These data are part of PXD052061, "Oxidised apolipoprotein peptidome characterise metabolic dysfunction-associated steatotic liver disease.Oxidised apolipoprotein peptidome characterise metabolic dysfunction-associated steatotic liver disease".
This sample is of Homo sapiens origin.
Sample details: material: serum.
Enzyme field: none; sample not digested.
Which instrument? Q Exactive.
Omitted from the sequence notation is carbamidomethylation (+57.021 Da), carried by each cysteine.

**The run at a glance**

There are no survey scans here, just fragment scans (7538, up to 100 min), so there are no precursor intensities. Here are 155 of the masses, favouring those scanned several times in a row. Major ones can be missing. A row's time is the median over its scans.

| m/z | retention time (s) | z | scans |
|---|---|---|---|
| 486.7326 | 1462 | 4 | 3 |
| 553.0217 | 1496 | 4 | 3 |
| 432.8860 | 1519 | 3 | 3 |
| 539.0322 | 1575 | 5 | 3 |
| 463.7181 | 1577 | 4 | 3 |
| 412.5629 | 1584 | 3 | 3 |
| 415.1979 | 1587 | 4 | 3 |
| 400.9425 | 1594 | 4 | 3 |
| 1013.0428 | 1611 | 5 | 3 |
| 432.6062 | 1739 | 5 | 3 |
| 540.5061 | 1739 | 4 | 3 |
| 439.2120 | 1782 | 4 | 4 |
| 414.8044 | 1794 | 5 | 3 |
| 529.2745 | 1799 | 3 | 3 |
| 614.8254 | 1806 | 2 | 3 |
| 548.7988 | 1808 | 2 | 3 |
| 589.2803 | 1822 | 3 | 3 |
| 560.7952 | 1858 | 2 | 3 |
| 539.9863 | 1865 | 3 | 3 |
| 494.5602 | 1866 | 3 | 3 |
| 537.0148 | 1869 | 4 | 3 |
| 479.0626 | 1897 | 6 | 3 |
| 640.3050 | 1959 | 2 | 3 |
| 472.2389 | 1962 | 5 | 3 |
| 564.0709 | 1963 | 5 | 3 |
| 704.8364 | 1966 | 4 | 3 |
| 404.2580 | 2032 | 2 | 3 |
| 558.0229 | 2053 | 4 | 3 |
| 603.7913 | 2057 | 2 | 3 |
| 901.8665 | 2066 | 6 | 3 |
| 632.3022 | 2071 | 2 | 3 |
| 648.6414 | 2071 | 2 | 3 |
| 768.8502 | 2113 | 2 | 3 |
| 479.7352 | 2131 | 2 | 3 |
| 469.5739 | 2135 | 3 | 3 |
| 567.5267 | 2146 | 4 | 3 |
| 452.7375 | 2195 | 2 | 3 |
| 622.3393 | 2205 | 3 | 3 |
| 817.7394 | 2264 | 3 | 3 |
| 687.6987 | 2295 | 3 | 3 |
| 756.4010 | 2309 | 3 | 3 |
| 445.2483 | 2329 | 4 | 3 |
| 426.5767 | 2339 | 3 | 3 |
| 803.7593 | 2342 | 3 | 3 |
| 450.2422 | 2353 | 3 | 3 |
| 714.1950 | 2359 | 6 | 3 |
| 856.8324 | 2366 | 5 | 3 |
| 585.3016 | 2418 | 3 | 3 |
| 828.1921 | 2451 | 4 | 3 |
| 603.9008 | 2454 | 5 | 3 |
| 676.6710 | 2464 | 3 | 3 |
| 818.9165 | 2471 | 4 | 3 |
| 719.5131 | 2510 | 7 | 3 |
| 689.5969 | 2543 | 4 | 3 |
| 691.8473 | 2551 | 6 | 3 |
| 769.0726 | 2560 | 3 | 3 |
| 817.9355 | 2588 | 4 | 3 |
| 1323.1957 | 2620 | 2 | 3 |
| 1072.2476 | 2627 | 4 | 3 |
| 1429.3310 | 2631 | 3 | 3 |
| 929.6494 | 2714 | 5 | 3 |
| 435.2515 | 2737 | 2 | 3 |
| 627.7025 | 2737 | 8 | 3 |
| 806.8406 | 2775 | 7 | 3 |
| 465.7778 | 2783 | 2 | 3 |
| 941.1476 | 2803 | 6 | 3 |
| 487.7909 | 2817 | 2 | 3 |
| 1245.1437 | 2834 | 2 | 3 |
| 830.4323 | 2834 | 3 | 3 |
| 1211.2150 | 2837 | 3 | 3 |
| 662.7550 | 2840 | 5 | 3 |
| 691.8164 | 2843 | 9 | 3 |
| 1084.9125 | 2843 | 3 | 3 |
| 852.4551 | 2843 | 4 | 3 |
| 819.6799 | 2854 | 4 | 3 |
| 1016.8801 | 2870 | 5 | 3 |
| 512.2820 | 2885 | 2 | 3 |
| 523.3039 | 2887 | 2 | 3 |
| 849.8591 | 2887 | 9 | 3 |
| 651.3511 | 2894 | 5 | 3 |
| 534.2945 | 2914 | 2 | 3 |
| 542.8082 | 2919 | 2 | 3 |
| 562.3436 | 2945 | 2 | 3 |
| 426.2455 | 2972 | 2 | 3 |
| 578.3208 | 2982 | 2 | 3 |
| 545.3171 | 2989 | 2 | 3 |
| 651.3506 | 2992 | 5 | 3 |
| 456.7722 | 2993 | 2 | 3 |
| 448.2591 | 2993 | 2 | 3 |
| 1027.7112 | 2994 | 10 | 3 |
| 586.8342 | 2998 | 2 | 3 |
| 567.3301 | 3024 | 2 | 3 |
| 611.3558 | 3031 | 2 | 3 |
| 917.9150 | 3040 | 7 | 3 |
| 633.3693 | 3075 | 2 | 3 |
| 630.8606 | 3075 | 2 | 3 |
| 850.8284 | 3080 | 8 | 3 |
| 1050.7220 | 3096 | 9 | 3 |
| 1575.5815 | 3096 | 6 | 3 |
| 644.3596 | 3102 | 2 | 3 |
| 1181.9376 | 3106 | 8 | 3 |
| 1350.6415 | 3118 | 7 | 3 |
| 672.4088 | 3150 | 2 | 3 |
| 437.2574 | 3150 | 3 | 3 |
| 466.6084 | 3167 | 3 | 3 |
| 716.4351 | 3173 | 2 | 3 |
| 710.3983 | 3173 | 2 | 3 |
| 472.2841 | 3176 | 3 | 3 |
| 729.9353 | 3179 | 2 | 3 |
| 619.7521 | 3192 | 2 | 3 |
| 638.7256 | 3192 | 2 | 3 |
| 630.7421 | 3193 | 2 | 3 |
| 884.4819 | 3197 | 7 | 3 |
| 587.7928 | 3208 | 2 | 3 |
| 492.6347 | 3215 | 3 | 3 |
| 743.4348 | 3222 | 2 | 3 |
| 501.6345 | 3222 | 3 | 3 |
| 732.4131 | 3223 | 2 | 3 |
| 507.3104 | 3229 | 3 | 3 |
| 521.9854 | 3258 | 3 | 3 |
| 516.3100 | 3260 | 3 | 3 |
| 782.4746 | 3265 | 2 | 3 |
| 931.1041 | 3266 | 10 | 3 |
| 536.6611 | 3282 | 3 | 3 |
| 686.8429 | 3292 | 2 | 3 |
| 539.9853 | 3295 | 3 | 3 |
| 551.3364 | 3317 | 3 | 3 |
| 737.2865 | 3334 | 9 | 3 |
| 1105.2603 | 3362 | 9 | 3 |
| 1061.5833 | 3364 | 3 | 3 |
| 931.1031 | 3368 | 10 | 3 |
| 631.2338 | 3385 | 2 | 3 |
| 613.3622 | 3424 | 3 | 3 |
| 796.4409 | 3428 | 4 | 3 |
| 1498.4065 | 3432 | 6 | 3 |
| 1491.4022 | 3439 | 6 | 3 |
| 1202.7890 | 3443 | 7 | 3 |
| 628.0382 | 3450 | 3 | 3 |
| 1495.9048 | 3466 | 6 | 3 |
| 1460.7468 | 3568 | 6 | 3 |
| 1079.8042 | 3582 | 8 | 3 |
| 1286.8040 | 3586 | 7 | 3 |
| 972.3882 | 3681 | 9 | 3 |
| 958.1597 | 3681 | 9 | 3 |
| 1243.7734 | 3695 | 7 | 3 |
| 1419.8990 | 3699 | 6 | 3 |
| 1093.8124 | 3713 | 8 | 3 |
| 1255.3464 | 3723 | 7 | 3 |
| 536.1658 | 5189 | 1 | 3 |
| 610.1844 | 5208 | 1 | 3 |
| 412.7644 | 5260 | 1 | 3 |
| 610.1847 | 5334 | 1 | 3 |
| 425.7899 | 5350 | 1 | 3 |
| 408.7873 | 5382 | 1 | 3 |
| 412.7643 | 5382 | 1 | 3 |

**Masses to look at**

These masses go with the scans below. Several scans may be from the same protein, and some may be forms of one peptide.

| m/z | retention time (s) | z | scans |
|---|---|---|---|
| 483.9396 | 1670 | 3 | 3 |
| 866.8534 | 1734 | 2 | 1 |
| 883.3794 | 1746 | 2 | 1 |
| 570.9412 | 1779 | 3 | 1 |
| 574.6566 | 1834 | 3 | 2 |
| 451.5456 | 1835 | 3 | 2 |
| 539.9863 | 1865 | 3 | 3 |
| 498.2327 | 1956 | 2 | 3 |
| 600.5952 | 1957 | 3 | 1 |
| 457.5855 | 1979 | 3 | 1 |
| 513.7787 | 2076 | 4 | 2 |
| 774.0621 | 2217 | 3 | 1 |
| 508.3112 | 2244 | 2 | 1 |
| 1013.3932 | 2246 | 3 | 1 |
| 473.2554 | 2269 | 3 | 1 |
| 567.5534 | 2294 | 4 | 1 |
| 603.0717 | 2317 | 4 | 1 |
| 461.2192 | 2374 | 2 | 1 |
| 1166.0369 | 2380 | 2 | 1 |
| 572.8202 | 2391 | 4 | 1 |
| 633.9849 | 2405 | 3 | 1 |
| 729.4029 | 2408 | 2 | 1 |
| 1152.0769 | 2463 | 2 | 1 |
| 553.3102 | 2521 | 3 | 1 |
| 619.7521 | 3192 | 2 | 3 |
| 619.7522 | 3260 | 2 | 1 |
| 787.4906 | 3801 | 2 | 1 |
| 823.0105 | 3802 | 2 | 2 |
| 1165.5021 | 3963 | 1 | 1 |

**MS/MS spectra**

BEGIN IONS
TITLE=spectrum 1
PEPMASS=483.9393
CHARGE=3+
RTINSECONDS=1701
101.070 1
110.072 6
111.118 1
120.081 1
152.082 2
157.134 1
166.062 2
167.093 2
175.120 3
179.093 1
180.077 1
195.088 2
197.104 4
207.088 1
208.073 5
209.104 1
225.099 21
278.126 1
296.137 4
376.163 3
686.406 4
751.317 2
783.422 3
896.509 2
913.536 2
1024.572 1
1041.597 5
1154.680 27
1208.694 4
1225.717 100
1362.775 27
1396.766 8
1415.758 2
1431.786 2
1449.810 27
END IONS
Identified fragments:
mz,ion
101.070,immonium Q
110.072,immonium H
175.120,y1
197.104,a2
207.088,b2-H2O
209.104,HA internal
225.099,b2
278.126,b3-H2O
296.137,b3
686.406,y5
783.422,y6-NH3
896.509,y7-NH3
913.536,y7
1024.572,y8-NH3
1041.597,y8
1154.680,y9
1208.694,y10-NH3
1225.717,y10
1362.775,y11
1449.810,precursor
Potential peptides:
* SHALQLNNRQIR	high
Source protein: Complement C4-A (C4A, P0C0L4) (or a close relative)

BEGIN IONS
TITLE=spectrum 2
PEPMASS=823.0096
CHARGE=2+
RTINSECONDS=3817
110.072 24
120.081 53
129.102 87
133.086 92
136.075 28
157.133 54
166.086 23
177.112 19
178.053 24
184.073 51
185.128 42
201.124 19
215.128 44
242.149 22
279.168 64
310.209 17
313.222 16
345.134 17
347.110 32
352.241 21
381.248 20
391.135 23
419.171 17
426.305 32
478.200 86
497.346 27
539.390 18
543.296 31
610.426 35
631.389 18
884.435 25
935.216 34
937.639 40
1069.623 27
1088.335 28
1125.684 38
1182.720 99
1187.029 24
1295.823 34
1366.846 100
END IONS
Identified fragments:
mz,ion
120.081,immonium F
166.086,y1
242.149,GLA internal
279.168,y2
313.222,b3
426.305,b4
497.346,b5
610.426,b6
937.639,b9
1125.684,b11
1182.720,b12
1295.823,b13
1366.846,b14
Potential peptides:
* AKLIALTLLGMGLALF	high
Source protein: Serum paraoxonase/arylesterase 1 (PON1, P27169)

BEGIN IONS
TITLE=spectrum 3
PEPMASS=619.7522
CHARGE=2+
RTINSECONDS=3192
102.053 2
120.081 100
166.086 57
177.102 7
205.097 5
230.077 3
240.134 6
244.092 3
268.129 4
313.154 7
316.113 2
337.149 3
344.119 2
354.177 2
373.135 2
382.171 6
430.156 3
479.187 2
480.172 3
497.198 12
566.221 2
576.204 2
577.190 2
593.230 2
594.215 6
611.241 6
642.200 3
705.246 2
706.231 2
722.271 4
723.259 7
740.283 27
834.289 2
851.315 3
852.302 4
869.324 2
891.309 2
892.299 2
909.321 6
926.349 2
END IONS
Identified fragments:
mz,ion
102.053,immonium E
120.081,immonium F
166.086,y1
177.102,GF-CO internal
205.097,GF internal
230.077,ND internal
240.134,a3
244.092,NE internal
268.129,b3
313.154,y2
316.113,EEG internal
344.119,NDN internal
354.177,a4
373.135,NEE internal
382.171,b4
430.156,NEEG internal
479.187,b5-H2O
480.172,b5-NH3
497.198,b5
593.230,b6-H2O
594.215,b6-NH3
611.241,b6
722.271,b7-H2O
723.259,b7-NH3
740.283,b7
851.315,b8-H2O
852.302,b8-NH3
869.324,b8
909.321,b9-NH3
926.349,b9
Potential peptides:
* [Gln->pyro-Glu]-QGVNDNEEGFF	high
Source protein: Fibrinogen beta chain (FGB, P02675)

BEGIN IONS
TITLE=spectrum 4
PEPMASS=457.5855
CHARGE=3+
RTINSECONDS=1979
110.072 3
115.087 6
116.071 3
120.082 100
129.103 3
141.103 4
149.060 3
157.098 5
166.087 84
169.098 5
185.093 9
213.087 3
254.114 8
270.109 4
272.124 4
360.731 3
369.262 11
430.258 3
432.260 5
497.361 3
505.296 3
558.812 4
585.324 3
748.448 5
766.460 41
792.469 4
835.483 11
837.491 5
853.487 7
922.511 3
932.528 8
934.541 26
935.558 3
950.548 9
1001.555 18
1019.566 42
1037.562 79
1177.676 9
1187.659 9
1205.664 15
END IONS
Identified fragments:
mz,ion
120.082,immonium F
141.103,PA-CO internal
157.098,PS-CO internal
166.087,y1
169.098,PA internal
185.093,PS internal
213.087,PD internal
254.114,PSS-H2O internal
270.109,GPD internal
272.124,PSS internal
369.262,b3
432.260,b8^2+
497.361,b4
558.812,b11-H2O^2+
748.448,b7-H2O
766.460,b7
932.528,b9-H2O
950.548,b9
1019.566,b10-H2O
1037.562,b10
1177.676,a12
1187.659,b12-H2O
1205.664,b12
Potential peptides:
* RLVKGPDPSSPAF	high
Source protein: Thrombospondin-1 (THBS1, P07996)

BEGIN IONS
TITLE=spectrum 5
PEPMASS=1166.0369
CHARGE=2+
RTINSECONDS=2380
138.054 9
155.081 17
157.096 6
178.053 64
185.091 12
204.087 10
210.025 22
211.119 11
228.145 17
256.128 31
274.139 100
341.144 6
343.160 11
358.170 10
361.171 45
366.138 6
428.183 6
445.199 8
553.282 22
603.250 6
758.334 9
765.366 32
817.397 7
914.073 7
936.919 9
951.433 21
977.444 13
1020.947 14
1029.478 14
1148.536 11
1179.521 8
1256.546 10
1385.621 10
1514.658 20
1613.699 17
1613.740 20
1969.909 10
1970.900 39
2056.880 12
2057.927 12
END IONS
Identified fragments:
mz,ion
155.081,PG internal
157.096,SP-CO internal
185.091,SP internal
211.119,b2-NH3
228.145,b2
256.128,y3-H2O
274.139,y3
343.160,y4-H2O
358.170,VSGN internal
361.171,y4
553.282,b5
765.366,b7
817.397,y9
951.433,b8
977.444,b18-NH3^2+
1020.947,b19-NH3^2+
1029.478,b19^2+
1385.621,b12
1514.658,b13
1613.740,b14
1970.900,b18
2057.927,b19
Potential peptides:
* ARPNNPDWGTFEEVSGNVSPGT	fairly high
Source protein: Fibrinogen alpha chain (FGA, P02671)

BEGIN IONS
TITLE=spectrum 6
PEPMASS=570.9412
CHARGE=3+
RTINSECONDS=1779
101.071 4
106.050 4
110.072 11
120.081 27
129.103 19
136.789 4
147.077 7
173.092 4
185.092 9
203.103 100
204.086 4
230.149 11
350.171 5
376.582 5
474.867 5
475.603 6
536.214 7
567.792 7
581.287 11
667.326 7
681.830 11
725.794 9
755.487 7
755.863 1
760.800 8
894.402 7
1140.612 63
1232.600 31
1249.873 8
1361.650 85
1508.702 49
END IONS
Identified fragments:
mz,ion
106.050,y1
110.072,immonium H
120.081,immonium F
185.092,y2-H2O
203.103,y2
230.149,b2
350.171,y3
581.287,b11^2+
894.402,b8
1232.600,b12
1361.650,b13
1508.702,b14
Potential peptides:
* TKESSSHHPGIAEFPS	fairly high
Source protein: Fibrinogen alpha chain (FGA, P02671)

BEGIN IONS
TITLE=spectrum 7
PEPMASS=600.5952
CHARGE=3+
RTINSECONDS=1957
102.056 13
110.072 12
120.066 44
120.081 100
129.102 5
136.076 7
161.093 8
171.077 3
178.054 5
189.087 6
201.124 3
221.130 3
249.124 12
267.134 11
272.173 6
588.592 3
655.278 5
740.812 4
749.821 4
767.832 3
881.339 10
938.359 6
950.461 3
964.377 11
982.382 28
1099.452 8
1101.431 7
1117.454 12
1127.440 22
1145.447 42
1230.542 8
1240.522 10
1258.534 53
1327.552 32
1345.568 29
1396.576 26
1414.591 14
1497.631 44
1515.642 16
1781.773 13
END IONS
Identified fragments:
mz,ion
102.056,y1-H2O
110.072,immonium H
120.066,y1
120.081,immonium F
136.076,immonium Y
161.093,a2
171.077,b2-H2O
189.087,b2
201.124,LS internal
249.124,y2-H2O
267.134,y2
881.339,b8
964.377,b9-H2O
982.382,b9
1117.454,a10
1127.440,b10-H2O
1145.447,b10
1230.542,a11
1240.522,b11-H2O
1258.534,b11
1327.552,b12-H2O
1345.568,b12
1414.591,b13-H2O
1515.642,b14-H2O
Potential peptides:
* TSSDHTDHTYLSSTFT	high
Source protein: Protein HEG homolog 1 (HEG1, Q9ULI3)

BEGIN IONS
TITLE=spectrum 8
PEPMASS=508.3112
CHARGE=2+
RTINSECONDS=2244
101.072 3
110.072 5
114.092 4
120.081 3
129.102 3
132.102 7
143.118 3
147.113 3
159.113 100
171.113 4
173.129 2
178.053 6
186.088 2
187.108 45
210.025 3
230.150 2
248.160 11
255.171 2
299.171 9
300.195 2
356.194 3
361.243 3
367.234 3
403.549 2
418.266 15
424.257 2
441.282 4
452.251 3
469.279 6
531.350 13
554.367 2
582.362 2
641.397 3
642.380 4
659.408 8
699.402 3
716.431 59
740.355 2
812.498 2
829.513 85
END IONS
Identified fragments:
mz,ion
101.072,immonium Q
129.102,y1-H2O
143.118,LG-CO internal
147.113,y1
159.113,a2
171.113,LG internal
186.088,GQ internal
187.108,b2
230.150,y2-H2O
248.160,y2
299.171,LGQ internal
300.195,b3
356.194,GQLG internal
361.243,y3
418.266,y4
531.350,y5
641.397,y6-H2O
642.380,y6-NH3
659.408,y6
699.402,y7-NH3
716.431,y7
829.513,y8
Potential peptides:
* SVLGQLGITK	high
Source protein: Alpha-1-antitrypsin (SERPINA1, P01009)

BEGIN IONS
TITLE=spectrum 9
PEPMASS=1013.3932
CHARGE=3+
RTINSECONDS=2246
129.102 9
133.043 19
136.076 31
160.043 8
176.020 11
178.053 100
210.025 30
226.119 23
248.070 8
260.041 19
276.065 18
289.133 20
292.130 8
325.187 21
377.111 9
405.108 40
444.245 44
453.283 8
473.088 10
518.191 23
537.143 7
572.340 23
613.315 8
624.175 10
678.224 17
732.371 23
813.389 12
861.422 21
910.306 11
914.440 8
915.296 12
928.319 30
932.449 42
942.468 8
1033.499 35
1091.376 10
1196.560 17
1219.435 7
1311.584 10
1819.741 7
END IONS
Identified fragments:
mz,ion
133.043,a1
136.076,immonium Y
226.119,PQ internal
248.070,a2
276.065,b2
289.133,CK internal
292.130,YQ internal
325.187,PQV internal
377.111,a3
405.108,b3
444.245,y4
453.283,KPQV internal
518.191,b4
537.143,CCTD internal
572.340,y5
678.224,b5
732.371,y6
861.422,y7
910.306,b7-H2O
914.440,y8-H2O
928.319,b7
932.449,y8
1033.499,y9
1091.376,b8
1196.560,y10
1219.435,b9
1311.584,y11
1819.741,y15
Potential peptides:
* CDELCSYYQSCCTDYTAECKPQVT	high
Source protein: Vitronectin (VTN, P04004)

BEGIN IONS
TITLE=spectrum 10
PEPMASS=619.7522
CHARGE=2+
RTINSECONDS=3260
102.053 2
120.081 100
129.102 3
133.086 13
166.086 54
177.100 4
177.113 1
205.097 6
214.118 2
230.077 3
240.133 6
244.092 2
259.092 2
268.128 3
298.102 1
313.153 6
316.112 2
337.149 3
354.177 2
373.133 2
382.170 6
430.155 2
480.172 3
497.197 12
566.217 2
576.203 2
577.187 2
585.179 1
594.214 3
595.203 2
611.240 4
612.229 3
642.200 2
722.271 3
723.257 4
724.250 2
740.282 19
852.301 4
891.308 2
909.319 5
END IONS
The same precursor as scan 3. The peaks in common include that scan's b3, b4, b5, b6, b7, y1 and y2.
Identified fragments:
mz,ion
102.053,immonium E
120.081,immonium F
166.086,y1
177.100,GF-CO internal
205.097,GF internal
214.118,VN internal
230.077,ND internal
240.133,a3
244.092,NE internal
259.092,EE internal
268.128,b3
298.102,EEG-H2O internal
313.153,y2
316.112,EEG internal
354.177,a4
373.133,NEE internal
382.170,b4
430.155,NEEG internal
480.172,b5-NH3
497.197,b5
594.214,b6-NH3
611.240,b6
722.271,b7-H2O
723.257,b7-NH3
740.282,b7
852.301,b8-NH3
909.319,b9-NH3
Potential peptides:
* [Gln->pyro-Glu]-QGVNDNEEGFF	high
Source protein: Fibrinogen beta chain (FGB, P02675)

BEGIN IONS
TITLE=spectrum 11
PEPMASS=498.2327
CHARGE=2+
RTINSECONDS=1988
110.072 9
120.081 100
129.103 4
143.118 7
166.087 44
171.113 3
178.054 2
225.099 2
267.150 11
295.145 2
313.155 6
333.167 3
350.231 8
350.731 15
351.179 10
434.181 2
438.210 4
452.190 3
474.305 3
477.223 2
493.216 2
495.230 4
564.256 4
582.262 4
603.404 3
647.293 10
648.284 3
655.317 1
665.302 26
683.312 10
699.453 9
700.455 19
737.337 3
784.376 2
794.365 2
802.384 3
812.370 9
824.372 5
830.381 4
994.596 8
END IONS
Identified fragments:
mz,ion
110.072,immonium H
120.081,immonium F
166.087,y1
225.099,HS internal
295.145,y2-H2O
313.155,y2
333.167,b3-H2O
351.179,b3
438.210,b4
477.223,b5-H2O
495.230,b5
564.256,b6-H2O
582.262,b6
655.317,a7
665.302,b7-H2O
683.312,b7
802.384,a8
812.370,b8-H2O
830.381,b8
Potential peptides:
* NVHSGSTFF	fairly high
Source protein: Inter-alpha-trypsin inhibitor heavy chain H4 (ITIH4, Q14624)

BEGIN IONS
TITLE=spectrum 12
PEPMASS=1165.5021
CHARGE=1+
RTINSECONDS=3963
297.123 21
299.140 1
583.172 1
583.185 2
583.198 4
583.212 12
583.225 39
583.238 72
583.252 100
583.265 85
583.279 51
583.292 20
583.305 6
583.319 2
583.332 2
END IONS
Identified fragments:
mz,ion
583.238,y6
583.279,b6
Potential peptides:
* [Gln->pyro-Glu]-QTTTAPTMSASS	low
Source protein: Alpha-protein kinase 3 (ALPK3, Q96L96), if the peptide is right

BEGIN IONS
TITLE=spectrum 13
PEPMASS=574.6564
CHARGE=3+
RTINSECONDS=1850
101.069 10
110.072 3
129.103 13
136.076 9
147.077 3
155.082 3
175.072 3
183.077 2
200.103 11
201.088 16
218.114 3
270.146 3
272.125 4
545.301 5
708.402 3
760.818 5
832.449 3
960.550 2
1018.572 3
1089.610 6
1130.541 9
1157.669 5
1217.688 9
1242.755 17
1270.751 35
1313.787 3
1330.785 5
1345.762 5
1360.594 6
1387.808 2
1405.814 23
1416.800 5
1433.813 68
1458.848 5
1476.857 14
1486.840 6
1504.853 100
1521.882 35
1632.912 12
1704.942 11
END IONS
Identified fragments:
mz,ion
136.076,immonium Y
147.077,a2
175.072,b2
200.103,y2-H2O
201.088,y2-NH3
218.114,y2
270.146,b3-H2O
272.125,y3-NH3
708.402,b13-H2O^2+
1157.669,b11
1242.755,a12
1270.751,b12
1405.814,a13
1416.800,b13-NH3
1433.813,b13
1476.857,a14
1486.840,b14-H2O
1504.853,b14
1632.912,b15
Potential peptides:
* SSIKEKTVGRALYAQA	fairly high
Source protein: Inter-alpha-trypsin inhibitor heavy chain H2 (ITIH2, P19823)

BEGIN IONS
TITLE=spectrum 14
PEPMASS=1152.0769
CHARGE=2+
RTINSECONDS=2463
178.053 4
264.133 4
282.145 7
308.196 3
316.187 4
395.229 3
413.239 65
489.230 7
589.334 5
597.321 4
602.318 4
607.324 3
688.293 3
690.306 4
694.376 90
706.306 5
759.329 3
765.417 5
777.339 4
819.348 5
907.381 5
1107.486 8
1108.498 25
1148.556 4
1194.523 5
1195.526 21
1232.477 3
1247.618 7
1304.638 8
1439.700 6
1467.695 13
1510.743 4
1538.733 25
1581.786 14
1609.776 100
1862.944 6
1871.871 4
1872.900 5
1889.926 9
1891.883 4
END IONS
Identified fragments:
mz,ion
264.133,PPS-H2O internal
282.145,PPS internal
308.196,PPL internal
316.187,y3
395.229,y4-H2O
413.239,y4
589.334,PPSPPL internal
597.321,y6
607.324,b5
694.376,y7
765.417,y8
1148.556,b9
1247.618,b10
1304.638,b11
1439.700,a12
1467.695,b12
1510.743,a13
1538.733,b13
1581.786,a14
1609.776,b14
1872.900,b17-H2O
Potential peptides:
* [Gln->pyro-Glu]-QLRPEHFQEVGYAAPPSPPLS	high
Source protein: Extracellular matrix protein 1 (ECM1, Q16610)

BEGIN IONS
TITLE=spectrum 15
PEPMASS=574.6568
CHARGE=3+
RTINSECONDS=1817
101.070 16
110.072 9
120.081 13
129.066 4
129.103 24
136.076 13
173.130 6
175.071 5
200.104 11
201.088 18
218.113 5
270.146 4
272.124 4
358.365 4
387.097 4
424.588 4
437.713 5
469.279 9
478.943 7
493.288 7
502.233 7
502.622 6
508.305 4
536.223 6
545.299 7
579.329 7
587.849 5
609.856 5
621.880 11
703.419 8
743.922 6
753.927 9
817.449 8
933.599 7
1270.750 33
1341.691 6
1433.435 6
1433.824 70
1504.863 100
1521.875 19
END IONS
Same precursor as scan 13. Shared peaks include that scan's b2, b12, b13, b14 and y2.
Identified fragments:
mz,ion
101.070,immonium Q
136.076,immonium Y
175.071,b2
200.104,y2-H2O
201.088,y2-NH3
218.113,y2
270.146,b3-H2O
272.124,y3-NH3
478.943,y13^3+
545.299,b5
579.329,b11^2+
743.922,b14-H2O^2+
1270.750,b12
1433.824,b13
1504.863,b14
Potential peptides:
* SSIKEKTVGRALYAQA	fairly high
Source protein: Inter-alpha-trypsin inhibitor heavy chain H2 (ITIH2, P19823)

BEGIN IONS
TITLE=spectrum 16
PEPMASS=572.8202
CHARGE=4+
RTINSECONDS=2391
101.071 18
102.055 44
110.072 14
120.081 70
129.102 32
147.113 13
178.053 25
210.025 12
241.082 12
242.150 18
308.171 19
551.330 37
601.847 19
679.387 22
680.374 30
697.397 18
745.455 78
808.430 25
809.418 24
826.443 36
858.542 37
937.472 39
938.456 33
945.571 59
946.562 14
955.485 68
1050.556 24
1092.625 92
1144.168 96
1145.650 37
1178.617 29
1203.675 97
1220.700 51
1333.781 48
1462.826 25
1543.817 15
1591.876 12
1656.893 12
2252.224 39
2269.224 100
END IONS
Identified fragments:
mz,ion
101.071,a1
102.055,immonium E
120.081,immonium F
129.102,y1-H2O
147.113,y1
242.150,b2
551.330,b5-NH3
601.847,y11-H2O^2+
679.387,b6-H2O
680.374,b6-NH3
697.397,b6
745.455,y7
808.430,b7-H2O
809.418,b7-NH3
826.443,b7
858.542,y8
937.472,b8-H2O
938.456,b8-NH3
945.571,y9
955.485,b8
1050.556,b9-H2O
1178.617,b10-H2O
1203.675,y11-NH3
1220.700,y11
1333.781,y12
1462.826,y13
1543.817,b13
1591.876,y14
Potential peptides:
* QIRGLEEELQFSLGSKINVK	high
Source protein: Complement C4-A (C4A, P0C0L4) (or a close relative)

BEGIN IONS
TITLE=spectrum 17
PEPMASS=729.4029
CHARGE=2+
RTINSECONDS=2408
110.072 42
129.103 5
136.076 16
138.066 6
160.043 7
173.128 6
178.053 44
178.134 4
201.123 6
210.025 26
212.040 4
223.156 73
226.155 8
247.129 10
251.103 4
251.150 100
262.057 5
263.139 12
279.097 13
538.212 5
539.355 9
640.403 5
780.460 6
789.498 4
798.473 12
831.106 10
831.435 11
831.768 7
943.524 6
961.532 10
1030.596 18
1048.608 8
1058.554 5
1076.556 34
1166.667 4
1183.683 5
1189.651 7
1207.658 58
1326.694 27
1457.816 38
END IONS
Identified fragments:
mz,ion
110.072,immonium H
136.076,immonium Y
173.128,LS-CO internal
201.123,LS internal
223.156,a2
226.155,PK internal
247.129,y2
251.103,YD-CO internal
251.150,b2
279.097,YD internal
539.355,PKLSI internal
640.403,PKLSIT internal
789.498,b7
1030.596,b10-H2O
1048.608,b10
1189.651,y11-H2O
1207.658,y11
1326.694,b12
Potential peptides:
* HLPKLSITGTYDL	fairly high
Source protein: Alpha-1-antitrypsin (SERPINA1, P01009)

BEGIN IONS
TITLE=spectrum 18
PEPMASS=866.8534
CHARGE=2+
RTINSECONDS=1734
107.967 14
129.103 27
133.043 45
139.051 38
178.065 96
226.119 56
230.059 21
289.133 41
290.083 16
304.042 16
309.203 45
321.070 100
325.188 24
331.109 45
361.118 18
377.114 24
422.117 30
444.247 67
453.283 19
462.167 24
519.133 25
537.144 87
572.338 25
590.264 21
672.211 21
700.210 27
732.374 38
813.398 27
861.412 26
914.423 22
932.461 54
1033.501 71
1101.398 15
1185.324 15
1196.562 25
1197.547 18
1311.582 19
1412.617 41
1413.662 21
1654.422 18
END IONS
Compared with scan 9, the neutral mass is about 1305.47 Da lighter. Recurring here: scan 9's y4, y5, y6, y7, y8, y9, y10 and y11.
Identified fragments:
mz,ion
133.043,a1
226.119,PQ internal
289.133,CK internal
290.083,EC internal
321.070,b2
325.188,PQV internal
361.118,AEC internal
377.114,CTD internal
422.117,b3
444.247,y4
453.283,KPQV internal
462.167,TAEC internal
519.133,b4-H2O
537.144,b4
572.338,y5
590.264,y10-NH3^2+
672.211,a5
700.210,b5
732.374,y6
861.412,y7
914.423,y8-H2O
932.461,y8
1033.501,y9
1196.562,y10
1311.582,y11
1412.617,y12
Potential peptides:
* CCTDYTAECKPQVT	high
Source protein: Vitronectin (VTN, P04004)

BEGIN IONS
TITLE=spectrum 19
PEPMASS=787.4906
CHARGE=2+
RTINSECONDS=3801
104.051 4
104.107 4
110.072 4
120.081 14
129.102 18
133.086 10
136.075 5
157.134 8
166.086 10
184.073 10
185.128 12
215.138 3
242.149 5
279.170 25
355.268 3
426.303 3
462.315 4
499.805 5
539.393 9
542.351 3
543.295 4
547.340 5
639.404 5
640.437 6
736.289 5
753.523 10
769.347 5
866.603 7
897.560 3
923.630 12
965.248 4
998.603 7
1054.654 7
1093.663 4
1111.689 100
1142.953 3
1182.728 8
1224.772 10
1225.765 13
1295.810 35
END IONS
Relative to scan 2, this peptide measures about 71.04 Da lighter. Recurring here: that scan's y1 and y2. Shifted by that mass: that scan's b4 to 355.268 (b3 here), b5 to 426.303 (b4 here), b6 to 539.393 (b5 here), b9 to 866.603 (b8 here), b11 to 1054.654 (b10 here).
Identified fragments:
mz,ion
104.051,immonium M
120.081,immonium F
157.134,IA-CO internal
166.086,y1
185.128,IA internal
215.138,LT internal
242.149,GLA internal
279.170,y2
355.268,b3
426.303,b4
462.315,b9^2+
539.393,b5
547.340,b11-H2O^2+
639.404,b13-H2O^2+
640.437,b6
753.523,b7
866.603,b8
923.630,b9
1054.654,b10
1093.663,b11-H2O
1111.689,b11
1224.772,b12
1225.765,b12 13C
1295.810,b13
Potential peptides:
* KLIALTLLGMGLALF	high
Source protein: Serum paraoxonase/arylesterase 1 (PON1, P27169)

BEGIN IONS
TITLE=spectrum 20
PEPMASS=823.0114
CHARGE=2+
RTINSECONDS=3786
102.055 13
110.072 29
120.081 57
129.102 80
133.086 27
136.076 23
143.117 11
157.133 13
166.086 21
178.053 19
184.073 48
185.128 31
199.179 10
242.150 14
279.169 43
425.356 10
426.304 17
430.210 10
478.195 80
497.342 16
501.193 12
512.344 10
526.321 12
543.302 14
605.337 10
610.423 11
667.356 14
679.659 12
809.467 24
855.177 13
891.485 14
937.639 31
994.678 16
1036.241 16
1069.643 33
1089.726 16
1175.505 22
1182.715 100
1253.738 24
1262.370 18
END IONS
The same precursor as scan 2. Recurring here: that scan's b4, b5, b6, b9, b12, y1 and y2.
Identified fragments:
mz,ion
120.081,immonium F
166.086,y1
242.150,GLA internal
279.169,y2
426.304,b4
497.342,b5
610.423,b6
937.639,b9
994.678,b10
1182.715,b12
Potential peptides:
* AKLIALTLLGMGLALF	high
Source protein: Serum paraoxonase/arylesterase 1 (PON1, P27169)

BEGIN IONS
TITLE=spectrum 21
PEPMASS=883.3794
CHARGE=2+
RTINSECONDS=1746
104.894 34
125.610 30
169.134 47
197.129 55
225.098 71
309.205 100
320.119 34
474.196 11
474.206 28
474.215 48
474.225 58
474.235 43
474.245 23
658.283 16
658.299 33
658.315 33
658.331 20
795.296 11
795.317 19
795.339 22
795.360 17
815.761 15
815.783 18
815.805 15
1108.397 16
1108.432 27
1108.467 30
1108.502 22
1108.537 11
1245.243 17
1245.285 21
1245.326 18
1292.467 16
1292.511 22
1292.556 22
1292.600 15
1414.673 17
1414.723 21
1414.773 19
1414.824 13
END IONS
Identified fragments:
mz,ion
225.098,b2
474.215,y5
658.299,y7
795.317,b8
1108.467,b11
1292.556,b13
Potential peptides:
* SHSPSSPDPDTPSPVGDS	low
Source protein: Stromal interaction molecule 1 (STIM1, Q13586), if the peptide is right

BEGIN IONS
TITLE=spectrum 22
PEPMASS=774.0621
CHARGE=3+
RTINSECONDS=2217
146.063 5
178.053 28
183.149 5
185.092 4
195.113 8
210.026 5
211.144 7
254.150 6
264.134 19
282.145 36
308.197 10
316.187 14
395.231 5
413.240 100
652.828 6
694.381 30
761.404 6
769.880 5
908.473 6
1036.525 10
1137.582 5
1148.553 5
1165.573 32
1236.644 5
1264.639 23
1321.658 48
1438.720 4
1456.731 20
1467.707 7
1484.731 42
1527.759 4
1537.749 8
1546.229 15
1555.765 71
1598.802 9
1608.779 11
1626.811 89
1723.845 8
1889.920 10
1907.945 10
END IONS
Against scan 14, this peptide measures about 17.03 Da heavier. Shared peaks include that scan's y3, y4 and y7. Moved by the same mass: that scan's b9 to 1165.573, b10 to 1264.639, b11 to 1321.658, b12 to 1484.731, b13 to 1555.765.
Identified fragments:
mz,ion
183.149,PL-CO internal
185.092,PS internal
195.113,PP internal
211.144,PL internal
264.134,PPS-H2O internal
282.145,PPS internal
308.197,PPL internal
316.187,y3
395.231,y4-H2O
413.240,y4
652.828,b11-NH3^2+
694.381,y7
761.404,b6
769.880,b13-NH3^2+
908.473,b7
1036.525,b8
1137.582,y12-H2O
1148.553,b9-NH3
1165.573,b9
1236.644,a10
1264.639,b10
1321.658,b11
1456.731,a12
1467.707,b12-NH3
1484.731,b12
1527.759,a13
1537.749,b13-H2O
1555.765,b13
1598.802,a14
1608.779,b14-H2O
1626.811,b14
1723.845,b15
1889.920,b17-H2O
1907.945,b17
Potential peptides:
* QLRPEHFQEVGYAAPPSPPLS	high
Source protein: Extracellular matrix protein 1 (ECM1, Q16610)

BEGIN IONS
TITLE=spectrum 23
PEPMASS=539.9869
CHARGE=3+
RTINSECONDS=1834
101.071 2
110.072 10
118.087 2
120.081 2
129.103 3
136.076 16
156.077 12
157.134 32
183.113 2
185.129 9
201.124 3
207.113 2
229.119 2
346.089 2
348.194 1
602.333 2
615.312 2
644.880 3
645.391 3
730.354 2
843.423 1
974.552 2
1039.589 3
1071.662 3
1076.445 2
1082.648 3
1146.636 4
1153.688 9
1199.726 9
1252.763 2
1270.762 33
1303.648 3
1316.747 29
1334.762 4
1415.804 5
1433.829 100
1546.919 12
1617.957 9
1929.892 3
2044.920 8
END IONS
Identified fragments:
mz,ion
101.071,immonium Q
118.087,y1
136.076,immonium Y
157.134,a2
185.129,b2
348.194,b3
645.391,y7
1071.662,y11
1199.726,y12
1252.763,y13-H2O
1270.762,y13
1415.804,y14-H2O
1433.829,y14
1546.919,y15
1617.957,precursor
Potential peptides:
* ALYAQARAKGKTAGLV	fairly high
Source protein: Inter-alpha-trypsin inhibitor heavy chain H2 (ITIH2, P19823)

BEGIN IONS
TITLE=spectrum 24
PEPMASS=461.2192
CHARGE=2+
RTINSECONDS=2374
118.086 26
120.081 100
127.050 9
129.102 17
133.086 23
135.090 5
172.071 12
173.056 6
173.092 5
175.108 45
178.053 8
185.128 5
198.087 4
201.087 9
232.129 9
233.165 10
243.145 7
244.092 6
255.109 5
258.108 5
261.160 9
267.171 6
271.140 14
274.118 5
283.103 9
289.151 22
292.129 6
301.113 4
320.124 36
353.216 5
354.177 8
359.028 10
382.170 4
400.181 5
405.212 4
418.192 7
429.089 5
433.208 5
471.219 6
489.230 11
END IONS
Identified fragments:
mz,ion
118.086,y1
120.081,immonium F
172.071,GGG internal
173.056,b2
173.092,AE-CO internal
175.108,y2
185.128,LA internal
201.087,AE internal
232.129,y3
233.165,FL-CO internal
244.092,EGG internal
258.108,AEG internal
261.160,FL internal
271.140,y4-H2O
289.151,y4
292.129,a3
301.113,EGGG internal
320.124,b3
400.181,y5-H2O
405.212,a4
418.192,y5
433.208,b4
471.219,y6-H2O
489.230,y6
Potential peptides:
* GDFLAEGGGV	high
Source protein: Fibrinogen alpha chain (FGA, P02671)

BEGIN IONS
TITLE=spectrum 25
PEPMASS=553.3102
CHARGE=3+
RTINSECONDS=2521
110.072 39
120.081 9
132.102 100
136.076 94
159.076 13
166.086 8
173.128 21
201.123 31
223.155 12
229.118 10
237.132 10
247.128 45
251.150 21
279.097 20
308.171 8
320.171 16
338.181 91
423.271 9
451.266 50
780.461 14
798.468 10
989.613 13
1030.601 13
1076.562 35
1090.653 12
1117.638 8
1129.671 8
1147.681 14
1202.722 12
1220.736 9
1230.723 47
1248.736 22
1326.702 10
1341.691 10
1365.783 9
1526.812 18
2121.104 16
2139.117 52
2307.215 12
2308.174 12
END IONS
Compared with scan 17, the neutral mass is about 200.12 Da heavier. The peaks in common include that scan's y2. Shifted by that mass: that scan's b2 to 451.266 (b4 here), b7 to 989.613 (b9 here), b10 to 1248.736 (b12 here), b12 to 1526.812 (b14 here).
Identified fragments:
mz,ion
110.072,immonium H
132.102,y1
136.076,immonium Y
159.076,TG internal
173.128,a2
201.123,b2
223.155,LH-CO internal
229.118,y2-H2O
247.128,y2
251.150,LH internal
279.097,YD internal
320.171,b3-H2O
338.181,b3
423.271,a4
451.266,b4
989.613,b9
1090.653,b10
1129.671,b11-H2O
1147.681,b11
1220.736,a12
1230.723,b12-H2O
1248.736,b12
1526.812,b14
Potential peptides:
* SLHLPKLSITGTYDL	high
Source protein: Alpha-1-antitrypsin (SERPINA1, P01009)

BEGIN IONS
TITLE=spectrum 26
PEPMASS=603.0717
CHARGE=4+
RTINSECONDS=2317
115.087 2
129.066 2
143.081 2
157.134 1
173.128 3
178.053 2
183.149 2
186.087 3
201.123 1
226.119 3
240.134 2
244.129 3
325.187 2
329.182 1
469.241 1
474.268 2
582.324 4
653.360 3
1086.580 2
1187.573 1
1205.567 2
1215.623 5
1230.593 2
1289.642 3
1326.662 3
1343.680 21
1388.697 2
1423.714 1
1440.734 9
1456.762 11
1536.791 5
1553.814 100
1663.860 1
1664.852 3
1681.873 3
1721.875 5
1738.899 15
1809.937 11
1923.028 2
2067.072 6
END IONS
Identified fragments:
mz,ion
115.087,a2
129.066,AG internal
143.081,b2
173.128,TV-CO internal
186.087,GQ internal
201.123,TV internal
226.119,b3-H2O
244.129,b3
325.187,b4-H2O
329.182,ATVG internal
469.241,b6-H2O
474.268,y4
582.324,b7-H2O
653.360,b8-H2O
1086.580,y9
1215.623,y10
1326.662,y11-NH3
1343.680,y11
1456.762,y12
1536.791,y13-NH3
1553.814,y13
1663.860,y14-H2O
1664.852,y14-NH3
1681.873,y14
1721.875,y15-NH3
1738.899,y15
1809.937,y16
1923.028,y17
2067.072,y19
Potential peptides:
* AATVGSLAGQPLQERAQAWGERL	high
Source protein: Apolipoprotein E (APOE, P02649)

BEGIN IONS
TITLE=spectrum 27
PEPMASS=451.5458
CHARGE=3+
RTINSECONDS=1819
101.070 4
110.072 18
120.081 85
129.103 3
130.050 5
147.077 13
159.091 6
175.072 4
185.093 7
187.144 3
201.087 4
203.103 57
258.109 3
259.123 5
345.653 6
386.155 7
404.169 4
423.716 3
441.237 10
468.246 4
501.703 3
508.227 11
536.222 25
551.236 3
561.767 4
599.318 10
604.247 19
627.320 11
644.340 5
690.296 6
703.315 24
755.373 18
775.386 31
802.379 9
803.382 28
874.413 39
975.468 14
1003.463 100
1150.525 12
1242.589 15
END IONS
Relative to scan 6, the neutral mass is about 358.19 Da lighter. The peaks in common include scan 6's y2. Moved by the same mass: scan 6's b8 to 536.222 (b5 here), b12 to 874.413 (b9 here), b13 to 1003.463 (b10 here), b14 to 1150.525 (b11 here).
Identified fragments:
mz,ion
110.072,immonium H
120.081,immonium F
147.077,a2
175.072,b2
185.093,y2-H2O
201.087,AE internal
203.103,y2
345.653,b7^2+
468.246,PGIAE internal
508.227,a5
536.222,b5
690.296,b7
775.386,a8
803.382,b8
874.413,b9
975.468,a10
1003.463,b10
1150.525,b11
Potential peptides:
* SSSHHPGIAEFPS	high
Source protein: Fibrinogen alpha chain (FGA, P02671)

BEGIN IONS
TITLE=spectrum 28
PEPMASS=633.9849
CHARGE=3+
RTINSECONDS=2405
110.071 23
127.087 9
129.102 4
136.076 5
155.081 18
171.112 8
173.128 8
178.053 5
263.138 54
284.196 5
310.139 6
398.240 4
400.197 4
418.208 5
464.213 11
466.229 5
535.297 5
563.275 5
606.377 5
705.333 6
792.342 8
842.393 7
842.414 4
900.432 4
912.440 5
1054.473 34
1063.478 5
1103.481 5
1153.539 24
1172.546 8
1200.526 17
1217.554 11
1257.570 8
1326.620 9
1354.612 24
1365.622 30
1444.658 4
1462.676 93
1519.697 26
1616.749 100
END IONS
Identified fragments:
mz,ion
110.071,immonium H
127.087,PG-CO internal
136.076,immonium Y
155.081,PG internal
171.112,b2
263.138,y2
284.196,b3
310.139,PPD internal
400.197,y3
464.213,PGPPD internal
705.333,y6
842.393,y7
1054.473,y9
1153.539,y10
1365.622,y12
1444.658,y13-H2O
1462.676,y13
1519.697,y14
1616.749,y15
Potential peptides:
* LGLPGPPDVPDHAAYHPF	high
Source protein: Inter-alpha-trypsin inhibitor heavy chain H4 (ITIH4, Q14624)

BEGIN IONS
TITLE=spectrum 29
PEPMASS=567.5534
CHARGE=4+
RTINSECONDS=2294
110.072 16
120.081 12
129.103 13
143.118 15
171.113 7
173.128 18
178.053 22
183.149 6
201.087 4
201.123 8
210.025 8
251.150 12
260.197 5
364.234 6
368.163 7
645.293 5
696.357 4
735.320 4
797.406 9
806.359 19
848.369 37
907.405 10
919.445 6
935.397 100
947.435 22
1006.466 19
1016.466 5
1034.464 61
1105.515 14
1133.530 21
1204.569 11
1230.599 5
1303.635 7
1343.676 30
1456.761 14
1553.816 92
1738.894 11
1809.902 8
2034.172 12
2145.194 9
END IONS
Compared with scan 26, the neutral mass is about 142.07 Da lighter. Recurring here: scan 26's y11, y12, y13 and y15.
Identified fragments:
mz,ion
173.128,a2
201.123,b2
1343.676,y11
1456.761,y12
1553.816,y13
1738.894,y15
Potential peptides:
* TVGSLAGQPLQERAQAWGERL	fairly high
Source protein: Apolipoprotein E (APOE, P02649)

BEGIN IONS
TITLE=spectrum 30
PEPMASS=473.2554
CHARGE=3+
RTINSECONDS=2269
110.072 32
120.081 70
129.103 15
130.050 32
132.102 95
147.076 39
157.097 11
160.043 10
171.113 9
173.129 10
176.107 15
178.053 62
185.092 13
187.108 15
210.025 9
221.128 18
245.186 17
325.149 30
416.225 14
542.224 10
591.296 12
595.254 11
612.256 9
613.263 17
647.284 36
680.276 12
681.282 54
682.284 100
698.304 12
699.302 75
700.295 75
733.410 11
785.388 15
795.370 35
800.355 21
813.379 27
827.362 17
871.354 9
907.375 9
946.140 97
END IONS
Identified fragments:
mz,ion
120.081,immonium F
130.050,y1-NH3
147.076,y1
157.097,a2
185.092,b2
Potential peptides:
* SPLFMGKVVNPTQ	low
Source protein: Alpha-1-antitrypsin (SERPINA1, P01009), if the peptide is right

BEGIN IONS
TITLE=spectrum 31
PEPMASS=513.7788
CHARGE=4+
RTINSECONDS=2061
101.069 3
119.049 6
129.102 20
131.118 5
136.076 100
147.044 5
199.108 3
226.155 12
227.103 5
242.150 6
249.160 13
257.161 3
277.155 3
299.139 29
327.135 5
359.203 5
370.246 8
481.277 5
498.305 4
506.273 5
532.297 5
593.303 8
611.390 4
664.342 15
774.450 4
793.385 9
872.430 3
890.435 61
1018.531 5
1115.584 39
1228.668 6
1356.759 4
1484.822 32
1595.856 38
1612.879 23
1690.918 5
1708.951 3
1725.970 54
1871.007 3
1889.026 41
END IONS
Identified fragments:
mz,ion
136.076,immonium Y
199.108,PE-CO internal
226.155,PK internal
227.103,PE internal
242.150,LQ internal
249.160,YL-CO internal
257.161,GAK internal
277.155,YL internal
299.139,a2
327.135,b2
359.203,y3
370.246,GAKI internal
506.273,y4
593.303,y5
664.342,y6
793.385,y7
872.430,y8-H2O
890.435,y8
1018.531,y9
1115.584,y10
1228.668,y11
1356.759,y12
1484.822,y14
1595.856,y15-NH3
1612.879,y15
1708.951,y16-NH3
1725.970,y16
1871.007,y17-H2O
1889.026,y17
Potential peptides:
* YYLQGAKIPKPEASFSPR	high
Source protein: Inter-alpha-trypsin inhibitor heavy chain H4 (ITIH4, Q14624)

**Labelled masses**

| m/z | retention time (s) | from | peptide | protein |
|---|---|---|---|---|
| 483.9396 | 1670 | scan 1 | SHALQLNNRQIR | C4A (or a close relative) |
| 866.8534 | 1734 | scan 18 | CCTDYTAECKPQVT | VTN |
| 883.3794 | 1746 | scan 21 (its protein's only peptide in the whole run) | SHSPSSPDPDTPSPVGDS (uncertain) | STIM1, if the peptide is right (rests on one peptide) |
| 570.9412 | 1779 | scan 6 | TKESSSHHPGIAEFPS | FGA |
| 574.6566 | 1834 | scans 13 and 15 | SSIKEKTVGRALYAQA | ITIH2 |
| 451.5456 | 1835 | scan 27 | SSSHHPGIAEFPS | FGA |
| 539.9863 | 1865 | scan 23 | ALYAQARAKGKTAGLV | ITIH2 |
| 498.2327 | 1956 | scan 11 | NVHSGSTFF | ITIH4 |
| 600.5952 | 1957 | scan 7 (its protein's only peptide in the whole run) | TSSDHTDHTYLSSTFT | HEG1 (rests on one peptide) |
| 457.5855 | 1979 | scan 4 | RLVKGPDPSSPAF | THBS1 |
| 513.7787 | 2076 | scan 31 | YYLQGAKIPKPEASFSPR | ITIH4 |
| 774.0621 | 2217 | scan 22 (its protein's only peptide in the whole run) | QLRPEHFQEVGYAAPPSPPLS | ECM1 (rests on one peptide) |
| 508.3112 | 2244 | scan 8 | SVLGQLGITK | SERPINA1 |
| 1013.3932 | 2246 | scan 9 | CDELCSYYQSCCTDYTAECKPQVT | VTN |
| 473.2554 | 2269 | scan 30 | SPLFMGKVVNPTQ (uncertain) | SERPINA1, if the peptide is right |
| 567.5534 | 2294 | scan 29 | TVGSLAGQPLQERAQAWGERL | APOE |
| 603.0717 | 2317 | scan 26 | AATVGSLAGQPLQERAQAWGERL | APOE |
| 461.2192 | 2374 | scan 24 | GDFLAEGGGV | FGA |
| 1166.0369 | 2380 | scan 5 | ARPNNPDWGTFEEVSGNVSPGT | FGA |
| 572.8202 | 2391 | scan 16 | QIRGLEEELQFSLGSKINVK | C4A (or a close relative) |
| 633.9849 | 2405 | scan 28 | LGLPGPPDVPDHAAYHPF | ITIH4 |
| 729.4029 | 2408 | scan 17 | HLPKLSITGTYDL | SERPINA1 |
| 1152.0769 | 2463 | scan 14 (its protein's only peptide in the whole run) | [Gln->pyro-Glu]-QLRPEHFQEVGYAAPPSPPLS | ECM1 (rests on one peptide) |
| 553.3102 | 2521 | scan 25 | SLHLPKLSITGTYDL | SERPINA1 |
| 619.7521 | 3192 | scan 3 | [Gln->pyro-Glu]-QGVNDNEEGFF | FGB |
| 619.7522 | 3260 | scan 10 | [Gln->pyro-Glu]-QGVNDNEEGFF | FGB |
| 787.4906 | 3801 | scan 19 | KLIALTLLGMGLALF | PON1 |
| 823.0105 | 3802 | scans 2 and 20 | AKLIALTLLGMGLALF | PON1 |
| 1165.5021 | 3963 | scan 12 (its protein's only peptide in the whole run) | [Gln->pyro-Glu]-QTTTAPTMSASS (uncertain) | ALPK3, if the peptide is right (rests on one peptide) |

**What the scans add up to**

- Scans 1 and 16: 2 peptides of Complement C4-A (C4A, P0C0L4). These scans cover residues 1341-1369 of its 1744 residues. Each could also come from a close relative.
- Scans 2, 19 and 20: 2 peptides of Serum paraoxonase/arylesterase 1 (PON1, P27169). These scans cover residues 2-17 of its 355 residues.
- Scans 5, 6, 24 and 27: 4 peptides of Fibrinogen alpha chain (FGA, P02671). These scans cover residues 25-34, 403-424 and 557-572 of its 866 residues.
- Scans 8, 17 and 25: 3 peptides of Alpha-1-antitrypsin (SERPINA1, P01009). These scans cover residues 309-323 and 325-334 of its 418 residues. Scan 30 may belong here too.
- Scans 9 and 18: 2 peptides of Vitronectin (VTN, P04004). These scans cover residues 40-63 of its 478 residues.
- Scans 11, 28 and 31: 3 peptides of Inter-alpha-trypsin inhibitor heavy chain H4 (ITIH4, Q14624). These scans cover residues 617-625, 627-644 and 670-687 of its 930 residues.
- Scans 13, 15 and 23: 2 peptides of Inter-alpha-trypsin inhibitor heavy chain H2 (ITIH2, P19823). These scans cover residues 130-155 of its 946 residues.
- Scans 26 and 29: 2 peptides of Apolipoprotein E (APOE, P02649). These scans cover residues 210-232 of its 317 residues.